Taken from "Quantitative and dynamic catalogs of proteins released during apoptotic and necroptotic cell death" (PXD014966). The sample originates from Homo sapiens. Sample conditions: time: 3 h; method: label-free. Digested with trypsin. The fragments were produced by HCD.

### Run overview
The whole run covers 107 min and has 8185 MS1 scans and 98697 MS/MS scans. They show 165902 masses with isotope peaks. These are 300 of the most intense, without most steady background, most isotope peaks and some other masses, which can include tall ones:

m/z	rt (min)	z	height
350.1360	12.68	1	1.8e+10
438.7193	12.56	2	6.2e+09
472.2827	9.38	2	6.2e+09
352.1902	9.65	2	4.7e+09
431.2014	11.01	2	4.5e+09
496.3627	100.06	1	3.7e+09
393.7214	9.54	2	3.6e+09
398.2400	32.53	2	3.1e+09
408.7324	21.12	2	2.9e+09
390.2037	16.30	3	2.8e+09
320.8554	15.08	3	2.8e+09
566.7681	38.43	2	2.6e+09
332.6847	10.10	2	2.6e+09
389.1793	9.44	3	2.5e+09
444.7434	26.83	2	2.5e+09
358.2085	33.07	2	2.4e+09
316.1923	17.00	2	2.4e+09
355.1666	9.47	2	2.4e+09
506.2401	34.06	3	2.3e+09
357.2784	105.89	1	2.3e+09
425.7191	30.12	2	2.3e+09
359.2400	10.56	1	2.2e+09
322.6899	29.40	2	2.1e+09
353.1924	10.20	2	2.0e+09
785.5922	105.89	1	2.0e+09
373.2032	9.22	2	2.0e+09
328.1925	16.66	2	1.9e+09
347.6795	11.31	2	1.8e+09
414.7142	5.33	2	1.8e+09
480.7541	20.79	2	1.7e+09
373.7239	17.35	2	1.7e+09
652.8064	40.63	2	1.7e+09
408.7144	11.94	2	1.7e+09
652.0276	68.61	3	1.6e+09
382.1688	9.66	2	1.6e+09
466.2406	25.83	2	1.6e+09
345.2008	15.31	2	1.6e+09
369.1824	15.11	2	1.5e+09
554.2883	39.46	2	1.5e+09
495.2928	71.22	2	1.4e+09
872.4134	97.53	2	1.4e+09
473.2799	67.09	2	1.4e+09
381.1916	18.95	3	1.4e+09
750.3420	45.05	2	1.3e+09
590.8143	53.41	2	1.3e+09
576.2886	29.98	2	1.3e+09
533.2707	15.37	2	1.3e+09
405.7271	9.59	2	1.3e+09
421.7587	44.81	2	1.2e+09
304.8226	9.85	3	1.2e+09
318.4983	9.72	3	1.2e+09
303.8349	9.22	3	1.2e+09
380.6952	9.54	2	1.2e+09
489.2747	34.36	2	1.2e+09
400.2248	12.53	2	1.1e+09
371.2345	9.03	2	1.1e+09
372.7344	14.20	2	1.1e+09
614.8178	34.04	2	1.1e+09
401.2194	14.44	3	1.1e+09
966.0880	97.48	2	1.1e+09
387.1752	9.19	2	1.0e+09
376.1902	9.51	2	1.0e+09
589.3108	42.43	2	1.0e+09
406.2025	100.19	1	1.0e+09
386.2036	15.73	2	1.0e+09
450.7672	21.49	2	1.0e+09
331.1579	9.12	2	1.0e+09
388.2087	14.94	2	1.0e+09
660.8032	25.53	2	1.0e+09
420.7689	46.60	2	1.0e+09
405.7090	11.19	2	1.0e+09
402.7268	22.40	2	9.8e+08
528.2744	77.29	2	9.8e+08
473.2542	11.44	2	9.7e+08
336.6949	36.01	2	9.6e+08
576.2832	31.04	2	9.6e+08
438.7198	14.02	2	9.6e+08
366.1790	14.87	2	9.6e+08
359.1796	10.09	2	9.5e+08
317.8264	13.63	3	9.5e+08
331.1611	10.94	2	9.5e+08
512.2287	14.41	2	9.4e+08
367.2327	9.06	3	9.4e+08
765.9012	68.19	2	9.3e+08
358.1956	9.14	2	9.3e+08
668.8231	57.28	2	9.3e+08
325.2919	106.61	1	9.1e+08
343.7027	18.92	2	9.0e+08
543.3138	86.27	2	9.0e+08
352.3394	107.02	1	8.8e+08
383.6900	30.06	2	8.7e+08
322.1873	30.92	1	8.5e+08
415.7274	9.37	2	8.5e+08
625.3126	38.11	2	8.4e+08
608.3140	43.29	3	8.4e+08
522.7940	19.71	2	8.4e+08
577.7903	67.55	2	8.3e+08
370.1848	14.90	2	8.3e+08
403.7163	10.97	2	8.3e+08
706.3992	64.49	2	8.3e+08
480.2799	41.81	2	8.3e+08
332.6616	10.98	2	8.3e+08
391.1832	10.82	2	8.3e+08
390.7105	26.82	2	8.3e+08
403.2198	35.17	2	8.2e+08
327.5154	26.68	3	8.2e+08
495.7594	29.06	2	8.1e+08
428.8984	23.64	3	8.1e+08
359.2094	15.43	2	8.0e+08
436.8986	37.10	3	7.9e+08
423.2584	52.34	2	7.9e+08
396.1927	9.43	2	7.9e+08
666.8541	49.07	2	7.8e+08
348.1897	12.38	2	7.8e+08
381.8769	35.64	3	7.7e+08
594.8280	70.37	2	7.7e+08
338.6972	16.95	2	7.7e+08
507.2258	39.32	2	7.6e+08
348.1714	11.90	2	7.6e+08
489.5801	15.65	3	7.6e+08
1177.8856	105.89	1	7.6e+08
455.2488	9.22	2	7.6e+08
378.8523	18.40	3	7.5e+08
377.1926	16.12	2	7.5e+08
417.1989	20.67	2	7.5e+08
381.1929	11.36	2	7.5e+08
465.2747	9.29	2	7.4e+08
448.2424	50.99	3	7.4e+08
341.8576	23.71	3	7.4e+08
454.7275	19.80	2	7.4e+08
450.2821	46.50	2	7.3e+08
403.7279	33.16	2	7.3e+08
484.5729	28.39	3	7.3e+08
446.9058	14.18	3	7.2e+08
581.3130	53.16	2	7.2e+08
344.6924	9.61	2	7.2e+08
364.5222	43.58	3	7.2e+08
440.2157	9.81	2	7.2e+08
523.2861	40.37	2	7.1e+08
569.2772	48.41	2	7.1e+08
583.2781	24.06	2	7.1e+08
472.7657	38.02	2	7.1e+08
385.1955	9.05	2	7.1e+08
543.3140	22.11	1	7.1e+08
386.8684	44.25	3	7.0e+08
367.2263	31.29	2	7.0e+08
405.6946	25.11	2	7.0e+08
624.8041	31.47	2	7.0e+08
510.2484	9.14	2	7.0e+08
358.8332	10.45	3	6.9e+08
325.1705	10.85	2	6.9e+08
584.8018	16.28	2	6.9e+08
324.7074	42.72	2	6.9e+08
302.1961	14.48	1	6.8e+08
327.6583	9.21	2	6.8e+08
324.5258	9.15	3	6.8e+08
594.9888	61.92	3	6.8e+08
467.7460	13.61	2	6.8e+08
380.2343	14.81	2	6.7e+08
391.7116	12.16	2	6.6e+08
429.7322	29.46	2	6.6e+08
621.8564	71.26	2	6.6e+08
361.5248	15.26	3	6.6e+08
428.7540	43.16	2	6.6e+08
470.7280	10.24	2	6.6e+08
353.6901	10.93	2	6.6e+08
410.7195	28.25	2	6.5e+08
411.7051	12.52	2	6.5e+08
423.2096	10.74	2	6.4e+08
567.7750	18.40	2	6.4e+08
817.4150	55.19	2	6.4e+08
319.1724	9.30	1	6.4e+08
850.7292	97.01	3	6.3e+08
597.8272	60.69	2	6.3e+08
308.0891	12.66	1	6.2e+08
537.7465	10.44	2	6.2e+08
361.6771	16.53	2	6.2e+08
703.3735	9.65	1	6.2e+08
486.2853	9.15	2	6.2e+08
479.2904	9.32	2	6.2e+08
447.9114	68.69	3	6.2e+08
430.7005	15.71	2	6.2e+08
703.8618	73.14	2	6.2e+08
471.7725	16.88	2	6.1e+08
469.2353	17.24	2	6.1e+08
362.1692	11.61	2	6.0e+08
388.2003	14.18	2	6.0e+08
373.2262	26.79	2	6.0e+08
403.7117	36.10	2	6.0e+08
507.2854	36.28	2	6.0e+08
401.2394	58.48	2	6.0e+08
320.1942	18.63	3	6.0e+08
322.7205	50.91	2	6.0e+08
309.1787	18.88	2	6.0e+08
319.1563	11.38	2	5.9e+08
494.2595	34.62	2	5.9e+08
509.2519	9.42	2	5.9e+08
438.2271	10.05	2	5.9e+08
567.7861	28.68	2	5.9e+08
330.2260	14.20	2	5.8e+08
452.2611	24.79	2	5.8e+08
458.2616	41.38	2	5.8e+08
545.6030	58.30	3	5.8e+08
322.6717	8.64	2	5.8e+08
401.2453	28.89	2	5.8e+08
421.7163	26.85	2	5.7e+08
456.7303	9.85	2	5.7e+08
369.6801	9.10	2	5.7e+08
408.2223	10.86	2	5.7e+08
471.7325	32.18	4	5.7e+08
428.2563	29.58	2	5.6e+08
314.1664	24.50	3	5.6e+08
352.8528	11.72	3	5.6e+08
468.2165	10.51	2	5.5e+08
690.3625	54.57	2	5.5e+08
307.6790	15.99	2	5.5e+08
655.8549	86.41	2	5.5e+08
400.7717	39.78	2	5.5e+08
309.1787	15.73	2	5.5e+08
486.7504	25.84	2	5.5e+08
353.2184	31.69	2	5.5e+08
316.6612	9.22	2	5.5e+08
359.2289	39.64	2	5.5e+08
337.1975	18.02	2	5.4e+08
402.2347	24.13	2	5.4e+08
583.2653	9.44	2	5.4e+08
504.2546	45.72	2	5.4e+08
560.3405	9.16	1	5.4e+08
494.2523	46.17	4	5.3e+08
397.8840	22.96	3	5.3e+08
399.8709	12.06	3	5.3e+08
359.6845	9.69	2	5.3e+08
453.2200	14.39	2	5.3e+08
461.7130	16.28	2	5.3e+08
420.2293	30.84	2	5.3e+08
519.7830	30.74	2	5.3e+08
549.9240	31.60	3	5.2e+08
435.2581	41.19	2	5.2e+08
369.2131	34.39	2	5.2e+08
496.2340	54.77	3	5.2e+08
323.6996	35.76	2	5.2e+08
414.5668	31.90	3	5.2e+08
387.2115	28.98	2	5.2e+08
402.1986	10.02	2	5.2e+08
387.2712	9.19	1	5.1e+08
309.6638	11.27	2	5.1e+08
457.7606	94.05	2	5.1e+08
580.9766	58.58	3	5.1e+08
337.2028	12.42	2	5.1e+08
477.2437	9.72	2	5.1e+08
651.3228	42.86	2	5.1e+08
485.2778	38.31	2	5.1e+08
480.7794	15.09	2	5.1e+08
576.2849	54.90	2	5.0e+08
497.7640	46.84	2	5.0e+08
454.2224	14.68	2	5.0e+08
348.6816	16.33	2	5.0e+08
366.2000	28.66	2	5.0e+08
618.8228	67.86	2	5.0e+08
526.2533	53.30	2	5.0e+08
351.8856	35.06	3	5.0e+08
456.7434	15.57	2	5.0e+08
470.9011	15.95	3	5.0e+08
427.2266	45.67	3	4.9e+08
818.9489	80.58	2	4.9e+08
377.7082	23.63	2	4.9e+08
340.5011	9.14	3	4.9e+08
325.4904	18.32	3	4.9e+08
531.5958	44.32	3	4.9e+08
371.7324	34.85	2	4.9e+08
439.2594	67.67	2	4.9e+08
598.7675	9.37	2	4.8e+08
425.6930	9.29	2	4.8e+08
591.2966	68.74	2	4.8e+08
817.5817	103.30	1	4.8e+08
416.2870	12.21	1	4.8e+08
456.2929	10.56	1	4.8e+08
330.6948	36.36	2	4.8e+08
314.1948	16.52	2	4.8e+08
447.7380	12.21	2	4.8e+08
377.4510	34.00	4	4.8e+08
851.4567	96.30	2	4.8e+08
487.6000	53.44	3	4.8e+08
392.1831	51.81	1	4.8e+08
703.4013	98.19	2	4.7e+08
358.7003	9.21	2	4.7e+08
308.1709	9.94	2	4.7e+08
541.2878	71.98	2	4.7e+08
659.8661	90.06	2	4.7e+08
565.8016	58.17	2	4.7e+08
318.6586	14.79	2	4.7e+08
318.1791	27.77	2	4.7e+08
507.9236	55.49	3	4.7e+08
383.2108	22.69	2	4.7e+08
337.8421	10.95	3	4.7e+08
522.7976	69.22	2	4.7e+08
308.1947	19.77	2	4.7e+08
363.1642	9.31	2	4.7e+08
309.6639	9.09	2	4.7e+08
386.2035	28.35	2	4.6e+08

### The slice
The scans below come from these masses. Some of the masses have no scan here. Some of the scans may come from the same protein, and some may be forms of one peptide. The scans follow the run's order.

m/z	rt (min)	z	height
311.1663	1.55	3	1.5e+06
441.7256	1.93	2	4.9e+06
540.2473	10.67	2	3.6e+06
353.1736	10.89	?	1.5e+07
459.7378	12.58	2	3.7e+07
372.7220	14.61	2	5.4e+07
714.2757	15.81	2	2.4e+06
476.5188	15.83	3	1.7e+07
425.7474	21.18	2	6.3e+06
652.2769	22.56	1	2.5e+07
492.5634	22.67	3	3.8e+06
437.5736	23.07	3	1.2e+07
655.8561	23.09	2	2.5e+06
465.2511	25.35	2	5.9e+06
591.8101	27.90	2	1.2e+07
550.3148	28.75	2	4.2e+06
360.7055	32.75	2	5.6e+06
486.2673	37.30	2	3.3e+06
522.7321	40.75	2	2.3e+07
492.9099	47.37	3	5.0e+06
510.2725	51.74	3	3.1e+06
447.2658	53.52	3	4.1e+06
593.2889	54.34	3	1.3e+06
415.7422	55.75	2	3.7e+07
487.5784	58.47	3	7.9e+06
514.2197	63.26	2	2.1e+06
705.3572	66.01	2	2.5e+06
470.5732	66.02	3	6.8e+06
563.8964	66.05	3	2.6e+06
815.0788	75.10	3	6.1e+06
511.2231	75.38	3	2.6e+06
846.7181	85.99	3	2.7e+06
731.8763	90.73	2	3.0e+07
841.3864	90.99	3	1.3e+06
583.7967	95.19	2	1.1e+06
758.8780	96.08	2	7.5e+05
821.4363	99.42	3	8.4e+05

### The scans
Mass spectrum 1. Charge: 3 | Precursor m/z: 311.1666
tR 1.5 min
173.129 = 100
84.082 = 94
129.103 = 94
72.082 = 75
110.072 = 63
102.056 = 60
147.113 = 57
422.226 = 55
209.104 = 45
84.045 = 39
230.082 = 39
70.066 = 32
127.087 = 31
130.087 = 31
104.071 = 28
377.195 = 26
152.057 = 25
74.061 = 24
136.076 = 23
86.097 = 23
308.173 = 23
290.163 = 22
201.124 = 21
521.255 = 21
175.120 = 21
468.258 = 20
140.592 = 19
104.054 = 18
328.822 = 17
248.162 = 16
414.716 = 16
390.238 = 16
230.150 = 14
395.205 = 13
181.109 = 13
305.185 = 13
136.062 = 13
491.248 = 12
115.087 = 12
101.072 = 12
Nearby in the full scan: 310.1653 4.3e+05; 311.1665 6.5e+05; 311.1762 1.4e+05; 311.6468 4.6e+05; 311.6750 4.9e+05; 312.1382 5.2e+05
Identified fragments: 147.11 y1; 74.06 y1^2; 129.10 y1-18; 130.09 y1-17; 70.07 immonium P; 84.05 immonium E-18; 84.08 immonium K-17; 101.07 immonium Q; 102.06 immonium E
Putative IDs:
#1 KNSTQPEK	60%
#2 none of these	40%
Source protein: E3 ubiquitin-protein ligase RBBP6 (RBBP6, Q7Z6E9), if the peptide is right

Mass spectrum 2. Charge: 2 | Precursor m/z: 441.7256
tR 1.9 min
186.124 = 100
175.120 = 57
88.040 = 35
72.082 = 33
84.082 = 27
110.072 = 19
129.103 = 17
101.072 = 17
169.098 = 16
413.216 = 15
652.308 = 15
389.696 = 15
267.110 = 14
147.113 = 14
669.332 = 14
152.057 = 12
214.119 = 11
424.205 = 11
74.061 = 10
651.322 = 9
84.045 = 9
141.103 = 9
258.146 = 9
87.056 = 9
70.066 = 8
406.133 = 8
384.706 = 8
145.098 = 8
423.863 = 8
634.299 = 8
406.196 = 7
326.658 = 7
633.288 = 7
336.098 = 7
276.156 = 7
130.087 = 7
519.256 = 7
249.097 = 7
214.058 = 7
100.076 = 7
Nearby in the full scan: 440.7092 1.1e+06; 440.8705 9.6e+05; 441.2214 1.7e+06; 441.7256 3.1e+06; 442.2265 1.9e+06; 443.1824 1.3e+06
Identified fragments: 147.11 y1; 276.16 y2; 413.22 y3; 669.33 y5; 384.71 y6^2; 214.12 b2; 129.10 y1-18; 130.09 y1-17; 258.15 y2-18; 651.32 y5-18; 652.31 y5-17; 326.66 y5-17^2; 87.06 a1; 186.12 a2; 249.10 int(HE-18); 267.11 int(HE); 72.08 immonium V; 84.05 immonium E-18; 84.08 immonium K-17; 101.07 immonium Q; 110.07 immonium H
Putative IDs:
#1 NVQQHEK	98%
Source protein: Nuclear pore complex protein Nup205 (NUP205, Q92621)

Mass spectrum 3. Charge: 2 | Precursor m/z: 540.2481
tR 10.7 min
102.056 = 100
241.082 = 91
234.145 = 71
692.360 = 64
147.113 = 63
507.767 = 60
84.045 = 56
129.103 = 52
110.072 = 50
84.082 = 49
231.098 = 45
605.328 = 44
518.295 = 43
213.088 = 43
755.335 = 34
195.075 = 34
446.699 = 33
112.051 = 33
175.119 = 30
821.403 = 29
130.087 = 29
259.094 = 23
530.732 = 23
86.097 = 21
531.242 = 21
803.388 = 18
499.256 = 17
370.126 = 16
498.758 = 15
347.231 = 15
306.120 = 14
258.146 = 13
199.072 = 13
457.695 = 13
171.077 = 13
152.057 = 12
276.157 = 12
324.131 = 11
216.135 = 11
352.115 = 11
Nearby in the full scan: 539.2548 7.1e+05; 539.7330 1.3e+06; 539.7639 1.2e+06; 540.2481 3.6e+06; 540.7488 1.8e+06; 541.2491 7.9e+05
Identified fragments: 147.11 y1; 234.15 y2; 347.23 y3; 518.30 y5; 605.33 y6; 692.36 y7; 821.40 y8; 259.09 b2; 129.10 y1-18; 130.09 y1-17; 216.14 y2-18; 803.39 y8-18; 241.08 b2-18; 370.13 b3-18; 102.06 a1; 231.10 a2; 531.24 p-18^2; 84.05 immonium E-18; 84.08 immonium K-17; 86.10 immonium L/I
Putative IDs:
#1 EEESSGNISK	99%
Source protein: E3 ubiquitin-protein ligase RBBP6 (RBBP6, Q7Z6E9)

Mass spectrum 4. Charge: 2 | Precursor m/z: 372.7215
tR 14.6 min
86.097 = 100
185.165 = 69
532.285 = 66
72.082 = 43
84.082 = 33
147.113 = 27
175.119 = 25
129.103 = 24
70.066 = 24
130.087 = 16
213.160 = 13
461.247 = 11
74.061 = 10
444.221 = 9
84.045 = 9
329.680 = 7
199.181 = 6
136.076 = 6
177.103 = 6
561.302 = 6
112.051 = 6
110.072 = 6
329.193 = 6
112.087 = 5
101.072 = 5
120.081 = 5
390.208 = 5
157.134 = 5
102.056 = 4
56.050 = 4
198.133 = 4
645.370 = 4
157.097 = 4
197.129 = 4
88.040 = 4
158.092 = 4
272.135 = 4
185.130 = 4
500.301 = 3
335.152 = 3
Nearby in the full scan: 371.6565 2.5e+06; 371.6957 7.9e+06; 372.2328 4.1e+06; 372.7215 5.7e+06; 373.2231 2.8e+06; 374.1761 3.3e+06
Identified fragments: 175.12 y1; 390.21 y3; 461.25 y4; 532.29 y5; 645.37 y6; 213.16 b2; 158.09 y1-17; 272.14 y2-17; 444.22 y4-17; 185.17 a2; 157.13 int(IA-28); 185.13 int(IA); 72.08 immonium V; 74.06 immonium T; 86.10 immonium L/I; 112.09 immonium R-17
Putative IDs:
#1 VIAATNR	99%
Source protein: 26S proteasome regulatory subunit 6A (PSMC3, P17980)

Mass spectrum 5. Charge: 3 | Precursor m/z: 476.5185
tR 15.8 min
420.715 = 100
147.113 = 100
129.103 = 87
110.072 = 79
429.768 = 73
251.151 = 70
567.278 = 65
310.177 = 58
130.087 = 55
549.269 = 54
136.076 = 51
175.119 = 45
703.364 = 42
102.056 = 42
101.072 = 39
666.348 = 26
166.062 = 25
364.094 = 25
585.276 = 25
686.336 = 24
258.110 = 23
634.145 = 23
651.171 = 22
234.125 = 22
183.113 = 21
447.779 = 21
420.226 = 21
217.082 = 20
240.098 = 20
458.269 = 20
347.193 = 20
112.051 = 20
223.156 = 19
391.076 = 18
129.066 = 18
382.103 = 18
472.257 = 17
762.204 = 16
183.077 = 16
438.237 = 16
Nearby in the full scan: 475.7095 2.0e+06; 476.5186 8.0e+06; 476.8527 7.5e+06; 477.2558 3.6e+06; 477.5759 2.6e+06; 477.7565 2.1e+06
Identified fragments: 147.11 y1; 310.18 y2; 438.24 y3; 567.28 y4; 666.35 y5; 634.15 b5; 762.20 b6; 129.10 y1-18; 130.09 y1-17; 420.23 y3-18; 549.27 y4-18; 183.08 b2-17; 101.07 immonium Q; 102.06 immonium E; 110.07 immonium H; 136.08 immonium Y
Putative IDs:
#1 AQHEDQVEQYK + an iron(III) ion in place of three protons (+52.911 Da) (site open)	90%
Source protein: Prelamin-A/C (LMNA, P02545)

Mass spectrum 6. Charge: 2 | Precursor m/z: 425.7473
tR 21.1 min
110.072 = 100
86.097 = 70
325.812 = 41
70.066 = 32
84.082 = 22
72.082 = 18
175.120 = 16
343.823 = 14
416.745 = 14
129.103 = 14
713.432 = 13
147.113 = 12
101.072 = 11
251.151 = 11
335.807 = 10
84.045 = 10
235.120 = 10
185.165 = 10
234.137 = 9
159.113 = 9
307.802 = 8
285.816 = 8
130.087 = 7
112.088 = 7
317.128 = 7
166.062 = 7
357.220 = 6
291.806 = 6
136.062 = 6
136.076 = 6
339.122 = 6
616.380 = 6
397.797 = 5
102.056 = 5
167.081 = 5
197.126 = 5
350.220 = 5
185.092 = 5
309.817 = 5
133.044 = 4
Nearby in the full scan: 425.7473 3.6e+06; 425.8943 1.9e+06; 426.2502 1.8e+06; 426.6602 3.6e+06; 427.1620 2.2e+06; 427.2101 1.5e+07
Identified fragments: 175.12 y1; 616.38 y5; 713.43 y6; 357.22 y6^2; 235.12 b2; 416.75 p-18^2; 70.07 immonium P; 86.10 immonium L/I; 110.07 immonium H; 112.09 immonium R-17
Putative IDs:
#1 HPNTLLR	90%
Source protein: DNA-directed RNA polymerase I subunit RPA1 (POLR1A, O95602)

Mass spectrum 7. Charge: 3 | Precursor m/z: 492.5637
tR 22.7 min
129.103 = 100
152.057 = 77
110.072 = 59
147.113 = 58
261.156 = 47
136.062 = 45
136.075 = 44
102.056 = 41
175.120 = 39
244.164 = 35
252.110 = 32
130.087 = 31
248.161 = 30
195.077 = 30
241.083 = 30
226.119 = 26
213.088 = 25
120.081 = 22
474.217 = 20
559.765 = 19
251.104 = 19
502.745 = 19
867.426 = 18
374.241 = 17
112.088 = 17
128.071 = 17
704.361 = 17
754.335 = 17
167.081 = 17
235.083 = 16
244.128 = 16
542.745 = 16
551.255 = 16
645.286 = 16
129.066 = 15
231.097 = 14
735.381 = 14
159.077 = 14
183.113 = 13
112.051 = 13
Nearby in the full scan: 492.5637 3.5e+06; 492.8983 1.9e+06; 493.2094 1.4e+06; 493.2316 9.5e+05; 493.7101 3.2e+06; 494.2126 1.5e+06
Identified fragments: 147.11 y1; 261.16 y2; 374.24 y3; 704.36 y6; 867.43 y7; 502.75 y8^2; 559.77 y9^2; 129.10 y1-18; 130.09 y1-17; 244.13 y2-17; 551.26 y9-17^2; 241.08 b2-18; 102.06 a1; 231.10 a2; 110.07 immonium H; 136.08 immonium Y
Putative IDs:
#1 EEVNHYSNEINK	99%
Source protein: DNA-directed RNA polymerase I subunit RPA1 (POLR1A, O95602)

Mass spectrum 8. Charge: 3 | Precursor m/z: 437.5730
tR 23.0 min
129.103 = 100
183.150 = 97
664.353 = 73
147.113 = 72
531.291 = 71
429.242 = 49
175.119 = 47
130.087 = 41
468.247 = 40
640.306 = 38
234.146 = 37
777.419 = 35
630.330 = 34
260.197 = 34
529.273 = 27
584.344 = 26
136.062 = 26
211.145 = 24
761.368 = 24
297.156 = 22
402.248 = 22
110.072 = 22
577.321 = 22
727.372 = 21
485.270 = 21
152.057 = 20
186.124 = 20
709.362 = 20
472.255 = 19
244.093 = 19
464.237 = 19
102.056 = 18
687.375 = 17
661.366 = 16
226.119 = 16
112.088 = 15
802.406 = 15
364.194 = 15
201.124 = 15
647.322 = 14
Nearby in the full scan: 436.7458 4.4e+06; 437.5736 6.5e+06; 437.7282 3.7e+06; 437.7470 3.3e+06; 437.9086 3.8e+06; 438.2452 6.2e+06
Identified fragments: 147.11 y1; 472.26 y4; 529.27 y5; 630.33 y6; 727.37 y7; 364.19 y7^2; 485.27 b4; 584.34 b5; 129.10 y1-18; 130.09 y1-17; 709.36 y7-18; 468.25 b4-17; 102.06 immonium E
Putative IDs:
#1 KIENVPTGPNNK	99%
Source protein: Peptidyl-prolyl cis-trans isomerase H (PPIH, O43447)

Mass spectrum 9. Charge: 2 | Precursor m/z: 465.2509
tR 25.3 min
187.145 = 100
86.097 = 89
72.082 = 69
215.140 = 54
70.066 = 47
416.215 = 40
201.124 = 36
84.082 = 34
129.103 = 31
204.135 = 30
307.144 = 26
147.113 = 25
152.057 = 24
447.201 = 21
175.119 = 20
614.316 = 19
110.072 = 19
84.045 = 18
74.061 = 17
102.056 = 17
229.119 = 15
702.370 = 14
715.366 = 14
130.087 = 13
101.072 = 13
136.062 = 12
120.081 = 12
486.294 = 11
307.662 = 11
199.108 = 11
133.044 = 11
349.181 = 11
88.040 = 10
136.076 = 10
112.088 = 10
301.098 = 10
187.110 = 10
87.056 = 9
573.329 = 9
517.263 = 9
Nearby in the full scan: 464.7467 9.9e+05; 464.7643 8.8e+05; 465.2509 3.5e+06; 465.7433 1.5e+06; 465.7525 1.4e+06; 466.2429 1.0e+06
Identified fragments: 147.11 y1; 204.14 y2; 416.22 y4; 517.26 y5; 614.32 y6; 307.66 y6^2; 715.37 y7; 215.14 b2; 129.10 y1-18; 130.09 y1-17; 187.11 y2-17; 349.18 y7-18^2; 74.06 a1; 187.15 a2; 199.11 int(TP); 70.07 immonium P; 84.08 immonium K-17; 86.10 immonium L/I; 88.04 immonium D
Putative IDs:
#1 TLTPTPDGK	99%
Source protein: Rho guanine nucleotide exchange factor 1 (ARHGEF1, Q92888)

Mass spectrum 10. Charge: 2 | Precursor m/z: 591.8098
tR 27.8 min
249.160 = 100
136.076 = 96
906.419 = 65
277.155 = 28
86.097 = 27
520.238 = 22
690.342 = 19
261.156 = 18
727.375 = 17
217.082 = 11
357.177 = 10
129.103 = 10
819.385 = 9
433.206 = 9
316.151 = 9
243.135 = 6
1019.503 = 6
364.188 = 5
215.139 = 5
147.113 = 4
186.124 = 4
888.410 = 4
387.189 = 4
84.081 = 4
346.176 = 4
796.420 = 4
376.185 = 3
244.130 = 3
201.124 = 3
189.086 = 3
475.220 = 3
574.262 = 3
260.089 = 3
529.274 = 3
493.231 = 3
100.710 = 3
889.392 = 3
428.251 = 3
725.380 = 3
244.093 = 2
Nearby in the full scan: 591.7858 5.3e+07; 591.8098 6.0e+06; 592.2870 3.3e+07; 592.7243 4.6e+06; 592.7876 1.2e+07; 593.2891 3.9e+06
Relative to scan 8, this peptide measures about 128.09 Da lighter. Recurring here: scan 8's y1, y5, y7 and y7^2. Shifted by that mass: that scan's b4 to 357.18 (b3 here).
Identified fragments: 147.11 y1; 261.16 y2; 529.27 y5; 727.38 y7; 364.19 y7^2; 243.14 b2; 357.18 b3; 129.10 y1-18; 244.13 y2-17; 215.14 a2; 84.08 immonium K-17; 86.10 immonium L/I
Putative IDs:
#1 IENVPTGPNNK	99%
Source protein: Peptidyl-prolyl cis-trans isomerase H (PPIH, O43447)

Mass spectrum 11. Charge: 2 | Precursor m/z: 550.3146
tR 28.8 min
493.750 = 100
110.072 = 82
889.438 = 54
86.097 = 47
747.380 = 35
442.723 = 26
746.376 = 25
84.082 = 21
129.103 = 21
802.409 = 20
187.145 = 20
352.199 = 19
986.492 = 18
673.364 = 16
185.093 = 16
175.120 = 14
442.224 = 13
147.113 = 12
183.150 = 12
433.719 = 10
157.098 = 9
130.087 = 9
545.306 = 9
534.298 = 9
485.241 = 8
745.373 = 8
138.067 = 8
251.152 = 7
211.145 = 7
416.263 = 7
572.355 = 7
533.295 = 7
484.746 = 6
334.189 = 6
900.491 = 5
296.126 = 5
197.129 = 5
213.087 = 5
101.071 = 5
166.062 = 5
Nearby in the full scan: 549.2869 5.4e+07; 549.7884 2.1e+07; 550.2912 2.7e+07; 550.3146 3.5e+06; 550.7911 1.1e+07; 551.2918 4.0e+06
Identified fragments: 175.12 y1; 572.36 y5; 900.49 y8; 84.08 immonium K-17; 86.10 immonium L/I
Putative IDs:
#1 KADNVVNIAR	90%
Source protein: Nuclear pore complex protein Nup205 (NUP205, Q92621)

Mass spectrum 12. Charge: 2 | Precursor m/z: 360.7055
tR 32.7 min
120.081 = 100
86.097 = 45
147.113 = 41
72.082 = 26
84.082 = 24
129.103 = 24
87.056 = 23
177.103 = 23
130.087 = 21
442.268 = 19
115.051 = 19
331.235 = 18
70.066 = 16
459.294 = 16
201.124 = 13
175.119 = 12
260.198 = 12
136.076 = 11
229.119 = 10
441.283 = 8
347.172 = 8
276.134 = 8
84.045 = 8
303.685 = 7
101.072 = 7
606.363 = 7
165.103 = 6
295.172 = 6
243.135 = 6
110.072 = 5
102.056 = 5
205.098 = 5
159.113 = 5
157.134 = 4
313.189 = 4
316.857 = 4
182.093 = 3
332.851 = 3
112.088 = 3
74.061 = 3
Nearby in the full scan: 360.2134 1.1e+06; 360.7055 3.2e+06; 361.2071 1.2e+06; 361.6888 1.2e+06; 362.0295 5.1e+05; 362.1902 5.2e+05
Identified fragments: 147.11 y1; 260.20 y2; 331.24 y3; 459.29 y4; 606.36 y5; 303.69 y5^2; 115.05 b2; 129.10 y1-18; 130.09 y1-17; 441.28 y4-18; 442.27 y4-17; 295.17 y5-17^2; 87.06 a2; 177.10 int(GF-28); 205.10 int(GF); 276.13 int(FQ); 313.19 int(QAL); 347.17 int(FQA); 84.05 immonium Q-17; 84.08 immonium K-17; 86.10 immonium L/I; 101.07 immonium Q; 120.08 immonium F
Putative IDs:
#1 GGFQALK	98%
Source protein: Anthrax toxin receptor 2 (ANTXR2, P58335)

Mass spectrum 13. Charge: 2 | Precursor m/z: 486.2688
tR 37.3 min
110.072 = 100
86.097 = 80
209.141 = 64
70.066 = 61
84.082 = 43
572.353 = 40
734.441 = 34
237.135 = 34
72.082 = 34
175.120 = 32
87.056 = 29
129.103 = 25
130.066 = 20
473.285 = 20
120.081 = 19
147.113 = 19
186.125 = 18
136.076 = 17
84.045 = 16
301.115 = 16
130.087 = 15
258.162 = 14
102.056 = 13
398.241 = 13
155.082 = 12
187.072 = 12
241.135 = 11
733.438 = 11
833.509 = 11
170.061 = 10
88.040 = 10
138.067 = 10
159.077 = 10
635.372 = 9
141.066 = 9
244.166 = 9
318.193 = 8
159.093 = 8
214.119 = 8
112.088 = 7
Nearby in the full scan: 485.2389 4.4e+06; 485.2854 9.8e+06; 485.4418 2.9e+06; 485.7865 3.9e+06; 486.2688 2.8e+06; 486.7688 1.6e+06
Identified fragments: 175.12 y1; 473.29 y4; 572.35 y5; 187.07 b2; 301.12 b3; 159.08 a2; 398.24 int(VNIA); 72.08 immonium V; 86.10 immonium L/I; 87.06 immonium N; 88.04 immonium D; 112.09 immonium R-17
Putative IDs:
#1 ADNVVNIAR	99%
Source protein: Nuclear pore complex protein Nup205 (NUP205, Q92621)

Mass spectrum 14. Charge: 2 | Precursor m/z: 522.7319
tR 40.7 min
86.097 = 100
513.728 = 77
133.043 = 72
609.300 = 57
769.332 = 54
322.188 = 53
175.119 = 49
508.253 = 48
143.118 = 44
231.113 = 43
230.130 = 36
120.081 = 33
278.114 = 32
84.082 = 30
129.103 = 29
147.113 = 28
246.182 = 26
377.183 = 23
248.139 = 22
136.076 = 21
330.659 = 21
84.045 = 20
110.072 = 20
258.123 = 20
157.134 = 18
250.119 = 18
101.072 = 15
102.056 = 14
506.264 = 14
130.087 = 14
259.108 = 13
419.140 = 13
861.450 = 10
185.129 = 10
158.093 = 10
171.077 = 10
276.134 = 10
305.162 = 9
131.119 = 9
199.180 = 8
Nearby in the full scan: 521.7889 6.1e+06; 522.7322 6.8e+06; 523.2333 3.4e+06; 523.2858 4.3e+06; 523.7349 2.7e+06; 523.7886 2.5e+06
Identified fragments: 175.12 y1; 322.19 y2; 508.25 y4; 609.30 y5; 769.33 y6; 276.13 b2; 158.09 y1-17; 305.16 y2-17; 258.12 b2-18; 259.11 b2-17; 419.14 b3-17; 101.07 a1; 248.14 a2; 513.73 p-18^2; 84.05 immonium E-18; 102.06 immonium E; 120.08 immonium F; 133.04 immonium C(cam)
Putative IDs:
#1 QFC[+57.0215]TGEFR	99%
Source protein: Peptidyl-prolyl cis-trans isomerase H (PPIH, O43447)

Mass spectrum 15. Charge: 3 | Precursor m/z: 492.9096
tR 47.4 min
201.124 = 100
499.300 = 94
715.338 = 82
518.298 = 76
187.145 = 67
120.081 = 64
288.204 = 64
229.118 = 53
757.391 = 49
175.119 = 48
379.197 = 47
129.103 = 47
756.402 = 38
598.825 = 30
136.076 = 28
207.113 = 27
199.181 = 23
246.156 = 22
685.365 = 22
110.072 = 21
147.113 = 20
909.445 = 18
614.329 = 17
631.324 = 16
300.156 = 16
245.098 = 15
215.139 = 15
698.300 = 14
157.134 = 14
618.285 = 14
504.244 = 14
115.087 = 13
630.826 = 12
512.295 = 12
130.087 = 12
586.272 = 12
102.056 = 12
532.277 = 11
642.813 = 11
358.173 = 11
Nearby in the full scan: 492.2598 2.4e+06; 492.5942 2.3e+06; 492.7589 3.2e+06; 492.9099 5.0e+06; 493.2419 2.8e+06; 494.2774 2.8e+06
Identified fragments: 175.12 y1; 246.16 y2; 504.24 y4; 618.29 y5; 715.34 y6; 358.17 y6^2; 518.30 b4; 102.06 immonium E; 120.08 immonium F
Putative IDs:
#1 KIEFPM[+15.9949]PNEEAR	99%
Source protein: 26S proteasome regulatory subunit 6A (PSMC3, P17980)

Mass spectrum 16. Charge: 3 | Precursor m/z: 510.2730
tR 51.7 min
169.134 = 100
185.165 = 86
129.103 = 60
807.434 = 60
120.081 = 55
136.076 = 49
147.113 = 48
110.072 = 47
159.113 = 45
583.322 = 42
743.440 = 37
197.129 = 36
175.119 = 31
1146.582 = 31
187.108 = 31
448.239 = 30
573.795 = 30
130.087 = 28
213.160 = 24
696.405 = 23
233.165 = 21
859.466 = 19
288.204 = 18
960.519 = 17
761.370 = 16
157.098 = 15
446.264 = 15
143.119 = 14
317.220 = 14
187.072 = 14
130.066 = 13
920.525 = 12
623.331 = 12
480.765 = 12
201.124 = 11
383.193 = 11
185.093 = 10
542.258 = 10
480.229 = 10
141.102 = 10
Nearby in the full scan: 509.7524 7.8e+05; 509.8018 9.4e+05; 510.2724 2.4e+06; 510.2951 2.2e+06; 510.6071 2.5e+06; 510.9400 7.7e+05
Identified fragments: 147.11 y1; 317.22 y3; 159.11 y3^2; 446.26 y4; 583.32 y5; 696.41 y6; 859.47 y7; 960.52 y8; 480.77 y8^2; 1146.58 y10; 573.80 y10^2; 623.33 y11^2; 448.24 y12^3; 187.11 b2; 129.10 y1-18; 130.09 y1-17; 383.19 int(PVGE); 110.07 immonium H; 136.08 immonium Y
Putative IDs:
#1 VSPVGETYIHEGLK	99%
Source protein: Anthrax toxin receptor 2 (ANTXR2, P58335)

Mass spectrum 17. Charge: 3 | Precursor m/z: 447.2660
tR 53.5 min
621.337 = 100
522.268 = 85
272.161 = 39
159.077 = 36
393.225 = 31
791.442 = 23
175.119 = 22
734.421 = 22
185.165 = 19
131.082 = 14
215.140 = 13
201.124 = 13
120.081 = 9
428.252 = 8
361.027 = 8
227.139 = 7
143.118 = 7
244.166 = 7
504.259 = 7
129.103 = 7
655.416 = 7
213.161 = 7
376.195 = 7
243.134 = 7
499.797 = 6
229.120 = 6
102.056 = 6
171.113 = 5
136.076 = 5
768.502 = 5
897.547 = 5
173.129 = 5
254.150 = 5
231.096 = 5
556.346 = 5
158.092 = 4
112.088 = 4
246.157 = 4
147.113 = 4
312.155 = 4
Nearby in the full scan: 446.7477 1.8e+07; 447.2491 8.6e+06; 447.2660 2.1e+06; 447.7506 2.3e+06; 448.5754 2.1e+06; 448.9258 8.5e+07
Identified fragments: 147.11 y1; 244.17 y2; 428.25 y4; 556.35 y5; 655.42 y6; 768.50 y7; 897.55 y8; 499.80 y9^2; 243.13 b2; 129.10 y1-18; 227.14 y2-17; 215.14 a2; 102.06 immonium E
Putative IDs:
#1 LEVTEIVKPSPK	90%
Source protein: E3 ubiquitin-protein ligase RBBP6 (RBBP6, Q7Z6E9)
Likely also present: TGLVEFAR [z=2] - 159.08 b2; 175.12 y1; 246.16 y2; 272.16 b3; 393.23 y3; 522.27 y4; 621.34 y5; 734.42 y6; 791.44 y7

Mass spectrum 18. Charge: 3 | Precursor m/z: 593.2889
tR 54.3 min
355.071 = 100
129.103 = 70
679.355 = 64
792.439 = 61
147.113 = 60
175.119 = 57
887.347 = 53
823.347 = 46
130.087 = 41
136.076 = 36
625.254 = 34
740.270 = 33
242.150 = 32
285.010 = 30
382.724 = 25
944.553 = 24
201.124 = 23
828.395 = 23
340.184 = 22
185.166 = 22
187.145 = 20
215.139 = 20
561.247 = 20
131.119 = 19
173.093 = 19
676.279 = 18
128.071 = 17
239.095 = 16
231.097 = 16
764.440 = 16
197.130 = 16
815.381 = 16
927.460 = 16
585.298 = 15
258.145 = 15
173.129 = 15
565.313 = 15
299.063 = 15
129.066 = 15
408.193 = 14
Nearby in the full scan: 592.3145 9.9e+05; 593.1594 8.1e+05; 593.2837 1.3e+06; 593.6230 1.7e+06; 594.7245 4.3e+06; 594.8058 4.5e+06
Identified fragments: 147.11 y1; 625.25 y5; 740.27 y6; 887.35 y7; 242.15 b2; 565.31 b5; 679.36 b6; 340.18 b6^2; 792.44 b7; 129.10 y1-18; 130.09 y1-17; 676.28 y6-64; 823.35 y7-64; 764.44 a7
Putative IDs:
#1 LQSHVNIVFDSEM[+15.9949]DK	90%
Source protein: DNA-directed RNA polymerase I subunit RPA1 (POLR1A, O95602)

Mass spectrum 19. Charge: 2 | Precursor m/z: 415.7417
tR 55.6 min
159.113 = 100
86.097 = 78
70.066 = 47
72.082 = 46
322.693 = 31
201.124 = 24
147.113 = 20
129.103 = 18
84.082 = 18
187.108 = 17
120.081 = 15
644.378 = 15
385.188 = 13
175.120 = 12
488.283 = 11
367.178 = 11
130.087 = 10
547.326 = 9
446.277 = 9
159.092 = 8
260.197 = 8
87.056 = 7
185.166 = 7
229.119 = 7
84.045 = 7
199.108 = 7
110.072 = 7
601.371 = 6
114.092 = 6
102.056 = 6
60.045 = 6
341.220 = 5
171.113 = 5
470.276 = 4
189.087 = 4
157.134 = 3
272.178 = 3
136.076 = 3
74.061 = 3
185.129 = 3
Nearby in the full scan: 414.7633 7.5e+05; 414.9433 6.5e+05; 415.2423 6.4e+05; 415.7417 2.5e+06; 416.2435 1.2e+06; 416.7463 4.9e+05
Identified fragments: 147.11 y1; 260.20 y2; 446.28 y3; 547.33 y4; 644.38 y5; 322.69 y5^2; 187.11 b2; 129.10 y1-18; 130.09 y1-17; 60.05 a1; 159.11 a2; 171.11 int(PT-28); 199.11 int(PT); 367.18 int(PTW-18); 385.19 int(PTW); 70.07 immonium P; 72.08 immonium V; 74.06 immonium T; 84.08 immonium K-17; 86.10 immonium L/I; 159.09 immonium W
Putative IDs:
#1 SVPTWLK	99%
Source protein: Small ribosomal subunit protein uS15 (RPS13, P62277)

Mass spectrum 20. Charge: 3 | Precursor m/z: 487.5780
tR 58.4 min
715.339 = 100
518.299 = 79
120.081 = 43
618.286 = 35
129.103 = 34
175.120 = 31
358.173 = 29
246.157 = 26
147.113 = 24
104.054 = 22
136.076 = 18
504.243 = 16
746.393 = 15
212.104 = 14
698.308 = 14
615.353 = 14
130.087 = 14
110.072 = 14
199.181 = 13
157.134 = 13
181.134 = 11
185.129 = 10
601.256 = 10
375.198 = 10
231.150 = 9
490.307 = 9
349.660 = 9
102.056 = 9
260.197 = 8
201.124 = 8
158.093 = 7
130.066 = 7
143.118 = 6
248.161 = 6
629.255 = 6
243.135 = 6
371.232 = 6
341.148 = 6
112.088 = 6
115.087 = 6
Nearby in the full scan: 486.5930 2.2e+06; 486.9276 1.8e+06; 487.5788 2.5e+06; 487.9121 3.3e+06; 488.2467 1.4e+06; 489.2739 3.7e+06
Against scan 15, the neutral mass is about 15.99 Da lighter. The peaks in common include that scan's b4, y1, y2, y4, y5, y6 and y6^2.
Identified fragments: 175.12 y1; 246.16 y2; 375.20 y3; 504.24 y4; 618.29 y5; 715.34 y6; 358.17 y6^2; 371.23 b3; 518.30 b4; 615.35 b5; 746.39 b6; 158.09 y1-17; 601.26 y5-17; 698.31 y6-17; 349.66 y6-17^2; 490.31 a4; 212.10 int(PN); 243.14 int(IE); 341.15 int(PNE); 102.06 immonium E; 104.05 immonium M; 112.09 immonium R-17; 120.08 immonium F
Putative IDs:
#1 KIEFPMPNEEAR	99%
Source protein: 26S proteasome regulatory subunit 6A (PSMC3, P17980)

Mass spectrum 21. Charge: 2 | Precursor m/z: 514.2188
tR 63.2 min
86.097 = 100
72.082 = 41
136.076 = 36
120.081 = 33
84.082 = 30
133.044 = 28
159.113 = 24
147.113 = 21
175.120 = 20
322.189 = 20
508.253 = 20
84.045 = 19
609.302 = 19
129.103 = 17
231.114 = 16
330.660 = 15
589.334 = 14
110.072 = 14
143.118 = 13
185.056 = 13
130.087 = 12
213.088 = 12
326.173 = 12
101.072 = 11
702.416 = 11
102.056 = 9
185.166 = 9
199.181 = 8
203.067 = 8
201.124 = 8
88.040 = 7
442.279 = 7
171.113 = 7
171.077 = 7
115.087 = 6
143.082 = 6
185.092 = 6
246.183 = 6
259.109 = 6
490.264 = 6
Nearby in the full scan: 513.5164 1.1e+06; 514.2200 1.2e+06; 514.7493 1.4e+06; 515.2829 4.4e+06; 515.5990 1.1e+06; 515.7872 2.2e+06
Compared with scan 14, this peptide measures about 17.03 Da lighter. The peaks in common include scan 14's y1, y2, y4 and y5. Shifted by that mass: scan 14's b2 to 259.11.
Identified fragments: 175.12 y1; 322.19 y2; 508.25 y4; 609.30 y5; 259.11 b2; 84.05 a1; 231.11 a2; 101.07 immonium Q; 102.06 immonium E; 120.08 immonium F; 133.04 immonium C(cam)
Putative IDs:
#1 [-17.0265]-QFC[+57.0215]TGEFR	99%
Source protein: Peptidyl-prolyl cis-trans isomerase H (PPIH, O43447)

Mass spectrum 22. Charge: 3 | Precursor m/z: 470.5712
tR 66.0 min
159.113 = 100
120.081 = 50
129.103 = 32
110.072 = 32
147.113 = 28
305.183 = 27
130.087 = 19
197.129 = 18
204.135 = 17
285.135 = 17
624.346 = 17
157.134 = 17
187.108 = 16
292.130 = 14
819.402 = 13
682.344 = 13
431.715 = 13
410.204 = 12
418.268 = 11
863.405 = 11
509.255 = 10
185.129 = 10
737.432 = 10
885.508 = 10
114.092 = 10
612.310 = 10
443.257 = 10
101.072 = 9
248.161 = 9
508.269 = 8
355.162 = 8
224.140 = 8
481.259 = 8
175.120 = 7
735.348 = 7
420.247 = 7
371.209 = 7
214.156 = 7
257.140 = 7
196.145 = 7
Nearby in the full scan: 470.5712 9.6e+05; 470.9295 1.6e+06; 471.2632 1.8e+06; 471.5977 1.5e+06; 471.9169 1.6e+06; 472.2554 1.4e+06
Identified fragments: 147.11 y1; 248.16 y2; 420.25 y4; 682.34 y6; 819.40 y7; 410.20 y7^2; 612.31 y11^2; 187.11 b2; 129.10 y1-18; 130.09 y1-17; 159.11 a2; 257.14 int(HF-28); 285.14 int(HF); 292.13 int(SGF); 110.07 immonium H; 120.08 immonium F
Putative IDs:
#1 SVSGFLHFDTATK	90%
Source protein: Nuclear pore complex protein Nup205 (NUP205, Q92621)

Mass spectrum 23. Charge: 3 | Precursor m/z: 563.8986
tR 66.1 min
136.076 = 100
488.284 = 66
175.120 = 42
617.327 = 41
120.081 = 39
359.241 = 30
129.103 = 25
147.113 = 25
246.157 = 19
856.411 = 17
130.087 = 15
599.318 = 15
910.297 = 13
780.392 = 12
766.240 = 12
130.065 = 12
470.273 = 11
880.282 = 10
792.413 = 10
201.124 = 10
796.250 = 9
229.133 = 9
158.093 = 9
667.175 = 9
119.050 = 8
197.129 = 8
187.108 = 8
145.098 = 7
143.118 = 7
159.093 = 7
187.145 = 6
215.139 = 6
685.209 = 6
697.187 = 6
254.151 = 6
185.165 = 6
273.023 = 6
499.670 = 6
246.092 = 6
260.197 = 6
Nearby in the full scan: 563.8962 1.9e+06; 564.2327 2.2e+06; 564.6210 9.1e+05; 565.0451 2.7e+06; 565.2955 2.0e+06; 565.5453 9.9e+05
Identified fragments: 175.12 y1; 246.16 y2; 359.24 y3; 488.28 y4; 617.33 y5; 780.39 y6; 246.09 b2; 697.19 b6; 796.25 b7; 910.30 b8; 158.09 y1-17; 229.13 y2-17; 470.27 y4-18; 599.32 y5-18; 187.11 int(VS); 136.08 immonium Y
Putative IDs:
#1 MNVSPDVNYEELAR plus an iron(III) ion in place of three protons (+52.911 Da), site not determined	90%
Source protein: 26S proteasome regulatory subunit 6A (PSMC3, P17980)

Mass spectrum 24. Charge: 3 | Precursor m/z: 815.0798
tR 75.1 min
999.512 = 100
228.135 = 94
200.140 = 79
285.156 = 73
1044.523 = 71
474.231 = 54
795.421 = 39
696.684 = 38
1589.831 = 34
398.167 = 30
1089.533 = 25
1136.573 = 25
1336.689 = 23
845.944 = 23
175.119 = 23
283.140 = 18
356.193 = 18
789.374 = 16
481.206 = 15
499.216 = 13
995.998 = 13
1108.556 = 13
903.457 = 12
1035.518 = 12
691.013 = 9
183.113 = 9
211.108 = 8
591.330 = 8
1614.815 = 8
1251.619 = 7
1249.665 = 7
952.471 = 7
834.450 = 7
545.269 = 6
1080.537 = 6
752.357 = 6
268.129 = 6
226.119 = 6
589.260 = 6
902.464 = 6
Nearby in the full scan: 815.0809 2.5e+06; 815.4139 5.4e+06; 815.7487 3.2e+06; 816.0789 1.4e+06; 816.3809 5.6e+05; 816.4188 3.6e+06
Identified fragments: 175.12 y1; 474.23 y4; 589.26 y5; 789.37 y7; 902.46 y8; 999.51 y9; 1136.57 y10; 1249.67 y11; 1336.69 y12; 1589.83 y15; 795.42 y15^2; 845.94 y16^2; 903.46 y17^2; 996.00 y19^2; 1044.52 y20^2; 1108.56 y22^2; 228.14 b2; 285.16 b3; 356.19 b4; 1035.52 y20-18^2; 211.11 b2-17; 268.13 b3-17; 1089.53 b12-18; 200.14 a2; 226.12 int(GAP); 283.14 int(PGQ); 398.17 int(PGQD); 499.22 int(PGQDT); 591.33 int(PGVSLH)
Putative IDs:
#1 NIGAPGQDTPGVSLHPLSLDSPDR	99%
Source protein: Rho guanine nucleotide exchange factor 1 (ARHGEF1, Q92888)

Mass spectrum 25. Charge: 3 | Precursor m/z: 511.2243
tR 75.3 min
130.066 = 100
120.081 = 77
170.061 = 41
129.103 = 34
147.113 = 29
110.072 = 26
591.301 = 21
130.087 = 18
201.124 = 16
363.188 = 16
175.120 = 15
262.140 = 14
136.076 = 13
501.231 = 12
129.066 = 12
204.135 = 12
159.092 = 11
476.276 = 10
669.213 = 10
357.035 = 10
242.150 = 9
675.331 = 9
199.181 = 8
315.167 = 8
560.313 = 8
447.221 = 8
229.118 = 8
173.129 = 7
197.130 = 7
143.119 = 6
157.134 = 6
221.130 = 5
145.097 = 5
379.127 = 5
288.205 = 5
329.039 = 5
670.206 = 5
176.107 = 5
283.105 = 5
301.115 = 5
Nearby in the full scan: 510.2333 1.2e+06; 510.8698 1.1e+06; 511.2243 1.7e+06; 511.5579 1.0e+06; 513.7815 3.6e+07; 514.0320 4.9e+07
Identified fragments: 147.11 y1; 262.14 y2; 363.19 y3; 476.28 y4; 591.30 y5; 129.07 b2; 242.15 b3; 129.10 y1-18; 130.09 y1-17
Putative IDs:
#1 GALLSM[+15.9949]DALDLTDK with an iron(III) ion in place of three protons (+52.911 Da) (unlocalised)	90%
Source protein: Apoptosis-associated speck-like protein containing a CARD (PYCARD, Q9ULZ3)

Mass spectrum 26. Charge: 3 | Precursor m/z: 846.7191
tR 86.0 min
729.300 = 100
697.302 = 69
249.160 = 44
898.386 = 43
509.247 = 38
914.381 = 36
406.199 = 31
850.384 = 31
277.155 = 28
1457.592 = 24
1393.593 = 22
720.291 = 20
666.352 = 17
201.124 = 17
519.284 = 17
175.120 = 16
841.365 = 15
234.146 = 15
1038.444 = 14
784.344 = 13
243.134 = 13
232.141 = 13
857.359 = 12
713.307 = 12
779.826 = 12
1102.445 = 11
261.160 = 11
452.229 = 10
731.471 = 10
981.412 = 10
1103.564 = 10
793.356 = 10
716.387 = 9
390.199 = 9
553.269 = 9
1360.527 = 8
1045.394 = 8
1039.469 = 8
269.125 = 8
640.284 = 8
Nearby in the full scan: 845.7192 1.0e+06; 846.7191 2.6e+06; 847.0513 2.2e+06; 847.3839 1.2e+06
Identified fragments: 175.12 y1; 232.14 y2; 452.23 y4; 509.25 y5; 640.28 y6; 784.34 y8; 841.37 y9; 898.39 y10; 1102.45 y12; 1360.53 y16; 1457.59 y17; 729.30 y17^2; 779.83 y18^2; 277.16 b2; 406.20 b3; 519.28 b4; 666.35 b5; 1038.44 y12-64; 1393.59 y17-64; 697.30 y17-64^2; 720.29 y17-18^2; 249.16 a2; 243.13 int(IE); 261.16 int(LF); 269.13 int(PGGG)
Putative IDs:
#1 YIELFLNSTPGGGSGM[+15.9949]GGSGMGGYGR	98%
Source protein: Heterogeneous nuclear ribonucleoprotein H3 (HNRNPH3, P31942)

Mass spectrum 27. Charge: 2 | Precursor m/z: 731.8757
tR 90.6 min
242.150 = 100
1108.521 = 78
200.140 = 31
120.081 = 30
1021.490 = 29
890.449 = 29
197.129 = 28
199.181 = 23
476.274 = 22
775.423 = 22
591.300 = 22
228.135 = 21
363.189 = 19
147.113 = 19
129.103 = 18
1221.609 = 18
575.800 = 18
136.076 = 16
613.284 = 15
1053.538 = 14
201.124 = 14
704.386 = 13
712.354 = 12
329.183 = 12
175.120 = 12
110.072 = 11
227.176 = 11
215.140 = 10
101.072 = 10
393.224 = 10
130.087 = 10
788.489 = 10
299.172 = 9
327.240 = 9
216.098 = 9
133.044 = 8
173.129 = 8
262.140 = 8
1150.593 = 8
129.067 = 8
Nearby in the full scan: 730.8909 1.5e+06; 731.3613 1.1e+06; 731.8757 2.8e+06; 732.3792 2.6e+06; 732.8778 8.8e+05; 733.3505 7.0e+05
Relative to scan 25, this peptide measures about 68.91 Da lighter. The peaks in common include that scan's b2, b3, y1, y2, y3, y4 and y5.
Identified fragments: 147.11 y1; 262.14 y2; 363.19 y3; 476.27 y4; 591.30 y5; 704.39 y6; 775.42 y7; 890.45 y8; 1021.49 y9; 1108.52 y10; 1221.61 y11; 129.07 b2; 242.15 b3; 129.10 y1-18; 130.09 y1-17; 101.07 a2; 173.13 int(LS-28); 199.18 int(LL-28); 201.12 int(LS); 215.14 int(LT); 227.18 int(LL)
Putative IDs:
#1 GALLSMDALDLTDK	99%
Source protein: Apoptosis-associated speck-like protein containing a CARD (PYCARD, Q9ULZ3)
Likely also present: VPADTEVVC[+57.0215]APPTAYIDFAR [z=3] - 175.12 y1; 197.13 b2; 393.22 y3; 613.28 b6; 712.35 b7; 1053.54 y9; 1150.59 y10

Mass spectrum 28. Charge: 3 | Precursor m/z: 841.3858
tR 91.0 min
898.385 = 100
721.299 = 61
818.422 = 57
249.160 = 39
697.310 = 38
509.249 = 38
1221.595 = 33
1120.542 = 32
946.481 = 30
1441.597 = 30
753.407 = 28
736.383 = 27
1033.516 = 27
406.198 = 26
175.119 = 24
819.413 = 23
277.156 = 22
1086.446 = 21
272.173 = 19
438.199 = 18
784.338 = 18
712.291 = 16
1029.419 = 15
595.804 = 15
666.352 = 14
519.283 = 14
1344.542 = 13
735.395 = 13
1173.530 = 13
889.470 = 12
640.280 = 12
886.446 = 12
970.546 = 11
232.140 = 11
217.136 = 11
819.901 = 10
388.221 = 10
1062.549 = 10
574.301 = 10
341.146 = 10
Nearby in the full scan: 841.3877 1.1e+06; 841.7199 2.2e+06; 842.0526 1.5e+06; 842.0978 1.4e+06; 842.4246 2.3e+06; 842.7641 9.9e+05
Relative to scan 26, this peptide measures about 16.00 Da lighter. Shared peaks include scan 26's b3, b4, b5, y1, y2, y5, y8 and y10. Moved by the same mass, divided by the ion's charge: scan 26's y12 to 1086.45, y16 to 1344.54, y17 to 1441.60, y17^2 to 721.30.
Identified fragments: 175.12 y1; 232.14 y2; 509.25 y5; 697.31 y7; 784.34 y8; 898.39 y10; 1029.42 y11; 1086.45 y12; 1344.54 y16; 1441.60 y17; 721.30 y17^2; 277.16 b2; 406.20 b3; 519.28 b4; 666.35 b5; 712.29 y17-18^2; 249.16 a2
Putative IDs:
#1 YIELFLNSTPGGGSGMGGSGMGGYGR	99%
Source protein: Heterogeneous nuclear ribonucleoprotein H3 (HNRNPH3, P31942)
Likely also present: QLLHNFPPDQLTSSGAPFWSGPK [z=3] - 388.22 y4; 574.30 y5; 753.41 b6; 818.42 y7; 946.48 y9; 1033.52 y10; 1120.54 y11; 1221.60 y12

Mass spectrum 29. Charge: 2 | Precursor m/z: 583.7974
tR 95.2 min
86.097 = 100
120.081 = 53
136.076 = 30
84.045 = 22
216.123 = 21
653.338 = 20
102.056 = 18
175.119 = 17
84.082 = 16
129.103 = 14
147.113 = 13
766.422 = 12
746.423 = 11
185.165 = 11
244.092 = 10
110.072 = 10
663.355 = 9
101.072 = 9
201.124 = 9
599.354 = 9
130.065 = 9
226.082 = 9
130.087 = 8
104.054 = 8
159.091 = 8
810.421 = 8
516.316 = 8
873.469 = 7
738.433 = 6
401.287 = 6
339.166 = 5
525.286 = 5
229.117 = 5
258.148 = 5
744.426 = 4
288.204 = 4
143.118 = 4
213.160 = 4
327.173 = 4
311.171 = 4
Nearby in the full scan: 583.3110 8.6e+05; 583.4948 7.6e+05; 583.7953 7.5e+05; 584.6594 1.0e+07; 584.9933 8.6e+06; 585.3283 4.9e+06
Identified fragments: 175.12 y1; 288.20 y2; 401.29 y3; 516.32 y4; 663.36 y5; 810.42 y6; 244.09 b2; 599.35 y5-64; 746.42 y6-64; 226.08 b2-18; 339.17 b3-18; 102.06 a1; 201.12 int(DL-28); 229.12 int(DL); 84.05 immonium E-18; 86.10 immonium L/I; 104.05 immonium M; 120.08 immonium F
Putative IDs:
#1 ENLFM[+15.9949]DLLR	99%
Source protein: Nuclear pore complex protein Nup205 (NUP205, Q92621)

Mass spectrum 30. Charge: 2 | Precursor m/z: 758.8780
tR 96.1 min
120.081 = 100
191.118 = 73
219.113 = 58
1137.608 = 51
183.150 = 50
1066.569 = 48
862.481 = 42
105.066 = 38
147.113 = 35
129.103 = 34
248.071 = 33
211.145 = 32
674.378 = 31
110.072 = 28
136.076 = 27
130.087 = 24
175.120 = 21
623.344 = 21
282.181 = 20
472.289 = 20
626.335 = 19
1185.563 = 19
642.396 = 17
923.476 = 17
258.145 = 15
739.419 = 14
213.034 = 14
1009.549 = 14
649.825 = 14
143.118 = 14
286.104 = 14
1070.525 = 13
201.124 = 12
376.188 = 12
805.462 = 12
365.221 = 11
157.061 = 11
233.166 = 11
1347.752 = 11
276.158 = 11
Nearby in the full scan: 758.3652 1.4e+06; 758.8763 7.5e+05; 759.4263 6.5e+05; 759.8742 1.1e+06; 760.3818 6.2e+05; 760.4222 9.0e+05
Identified fragments: 147.11 y1; 276.16 y2; 623.34 y5; 923.48 y7; 1070.53 y8; 1185.56 y9; 649.83 y10^2; 219.11 b2; 129.10 y1-18; 130.09 y1-17; 258.15 y2-18; 191.12 a2; 376.19 int(FLD); 110.07 immonium H; 120.08 immonium F; 136.08 immonium Y
Putative IDs:
#1 AFLDFYHSFLEK	99%
Source protein: Rho guanine nucleotide exchange factor 1 (ARHGEF1, Q92888)
Likely also present: AVPLAGFGYGLPISR [z=2] - 175.12 y1; 472.29 y4; 642.40 y6; 805.46 y7; 862.48 y8; 1009.55 y9; 1066.57 y10; 1137.61 y11; 1347.75 y13

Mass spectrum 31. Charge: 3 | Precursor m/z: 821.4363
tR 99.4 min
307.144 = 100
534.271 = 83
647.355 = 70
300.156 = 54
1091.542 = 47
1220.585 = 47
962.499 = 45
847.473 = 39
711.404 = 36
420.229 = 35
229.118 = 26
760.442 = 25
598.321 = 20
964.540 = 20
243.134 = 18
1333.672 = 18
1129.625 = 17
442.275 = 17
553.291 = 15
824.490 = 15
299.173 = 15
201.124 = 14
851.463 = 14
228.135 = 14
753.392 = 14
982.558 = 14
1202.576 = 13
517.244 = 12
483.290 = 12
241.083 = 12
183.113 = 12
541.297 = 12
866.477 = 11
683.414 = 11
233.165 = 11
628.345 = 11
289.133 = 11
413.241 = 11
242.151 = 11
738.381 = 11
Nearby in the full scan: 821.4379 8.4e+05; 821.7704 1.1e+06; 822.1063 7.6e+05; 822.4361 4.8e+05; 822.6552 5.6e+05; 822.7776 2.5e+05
Identified fragments: 307.14 y2; 420.23 y3; 534.27 y4; 647.36 y5; 760.44 y6; 847.47 y7; 962.50 y8; 1091.54 y9; 1220.59 y10; 1333.67 y11; 229.12 b2; 300.16 b3; 413.24 b4; 541.30 b5; 598.32 b6; 711.40 b7; 824.49 b8; 982.56 b10; 1129.63 b11; 289.13 y2-18; 517.24 y4-17; 1202.58 y10-18; 964.54 b10-18; 201.12 a2; 683.41 a7; 228.14 int(LN); 242.15 int(LQ); 243.13 int(LE); 299.17 int(LQG)
Putative IDs:
#1 LDALQGILSAFLEEDSLLNIC[+57.0215]K	99%
Source protein: Coiled-coil domain-containing protein 43 (CCDC43, Q96MW1)

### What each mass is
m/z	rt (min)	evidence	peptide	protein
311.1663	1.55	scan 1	KNSTQPEK (uncertain)	RBBP6, if the peptide is right
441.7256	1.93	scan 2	NVQQHEK	NUP205
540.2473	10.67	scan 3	EEESSGNISK	RBBP6
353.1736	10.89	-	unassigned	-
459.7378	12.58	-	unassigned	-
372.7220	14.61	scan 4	VIAATNR	PSMC3
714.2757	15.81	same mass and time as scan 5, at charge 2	AQHEDQVEQYK with an iron(III) ion in place of three protons (+52.911 Da); the site is not settled	LMNA
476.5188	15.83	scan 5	AQHEDQVEQYK with an iron(III) ion in place of three protons (+52.911 Da) (unlocalised)	LMNA
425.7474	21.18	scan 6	HPNTLLR	POLR1A
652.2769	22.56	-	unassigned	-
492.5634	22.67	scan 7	EEVNHYSNEINK	POLR1A
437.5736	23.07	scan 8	KIENVPTGPNNK	PPIH
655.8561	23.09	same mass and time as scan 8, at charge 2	KIENVPTGPNNK	PPIH
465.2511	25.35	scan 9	TLTPTPDGK	ARHGEF1
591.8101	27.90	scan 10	IENVPTGPNNK	PPIH
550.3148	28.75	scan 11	KADNVVNIAR	NUP205
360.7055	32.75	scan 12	GGFQALK	ANTXR2
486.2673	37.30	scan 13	ADNVVNIAR	NUP205
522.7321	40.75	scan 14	QFC[+57.0215]TGEFR	PPIH
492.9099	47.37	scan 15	KIEFPM[+15.9949]PNEEAR	PSMC3
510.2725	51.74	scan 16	VSPVGETYIHEGLK	ANTXR2
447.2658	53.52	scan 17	LEVTEIVKPSPK	RBBP6
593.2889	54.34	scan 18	LQSHVNIVFDSEM[+15.9949]DK	POLR1A
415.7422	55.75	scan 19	SVPTWLK	RPS13
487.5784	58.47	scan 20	KIEFPMPNEEAR	PSMC3
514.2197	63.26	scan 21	[-17.0265]-QFC[+57.0215]TGEFR	PPIH
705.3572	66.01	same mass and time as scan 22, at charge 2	SVSGFLHFDTATK	NUP205
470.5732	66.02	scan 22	SVSGFLHFDTATK	NUP205
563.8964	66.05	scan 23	MNVSPDVNYEELAR and an iron(III) ion in place of three protons (+52.911 Da), position not fixed by the fragments	PSMC3
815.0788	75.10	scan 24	NIGAPGQDTPGVSLHPLSLDSPDR	ARHGEF1
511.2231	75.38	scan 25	GALLSM[+15.9949]DALDLTDK and an iron(III) ion in place of three protons (+52.911 Da), position not fixed by the fragments	PYCARD
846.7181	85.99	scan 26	YIELFLNSTPGGGSGM[+15.9949]GGSGMGGYGR	HNRNPH3
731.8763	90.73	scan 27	GALLSMDALDLTDK	PYCARD
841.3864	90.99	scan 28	YIELFLNSTPGGGSGMGGSGMGGYGR	HNRNPH3
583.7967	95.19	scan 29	ENLFM[+15.9949]DLLR	NUP205
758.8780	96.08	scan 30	AFLDFYHSFLEK	ARHGEF1
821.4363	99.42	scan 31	LDALQGILSAFLEEDSLLNIC[+57.0215]K	CCDC43

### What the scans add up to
- Scans 2, 11, 13, 22 and 29: 5 peptides of Nuclear pore complex protein Nup205 (NUP205, Q92621). These scans cover residues 60-66, 860-868, 892-901 and 1165-1177 of its 2012 residues.
- Scans 3 and 17: 2 peptides of E3 ubiquitin-protein ligase RBBP6 (RBBP6, Q7Z6E9). These scans cover residues 1170-1181 and 1654-1663 of its 1792 residues. Scan 1 may belong here too.
- Scans 4, 15, 20 and 23: 3 peptides of 26S proteasome regulatory subunit 6A (PSMC3, P17980). These scans cover residues 328-334, 351-362 and 373-386 of its 439 residues.
- Scans 6, 7 and 18: 3 peptides of DNA-directed RNA polymerase I subunit RPA1 (POLR1A, O95602). These scans cover residues 394-408, 867-878 and 1079-1085 of its 1720 residues.
- Scans 8, 10, 14 and 21: 3 peptides of Peptidyl-prolyl cis-trans isomerase H (PPIH, O43447). These scans cover residues 45-52 and 153-164 of its 177 residues.
- Scans 9, 24 and 30: 3 peptides of Rho guanine nucleotide exchange factor 1 (ARHGEF1, Q92888). These scans cover residues 95-106, 313-336 and 693-701 of its 912 residues.
- Scans 12 and 16: 2 peptides of Anthrax toxin receptor 2 (ANTXR2, P58335). These scans cover residues 112-125 and 201-207 of its 489 residues.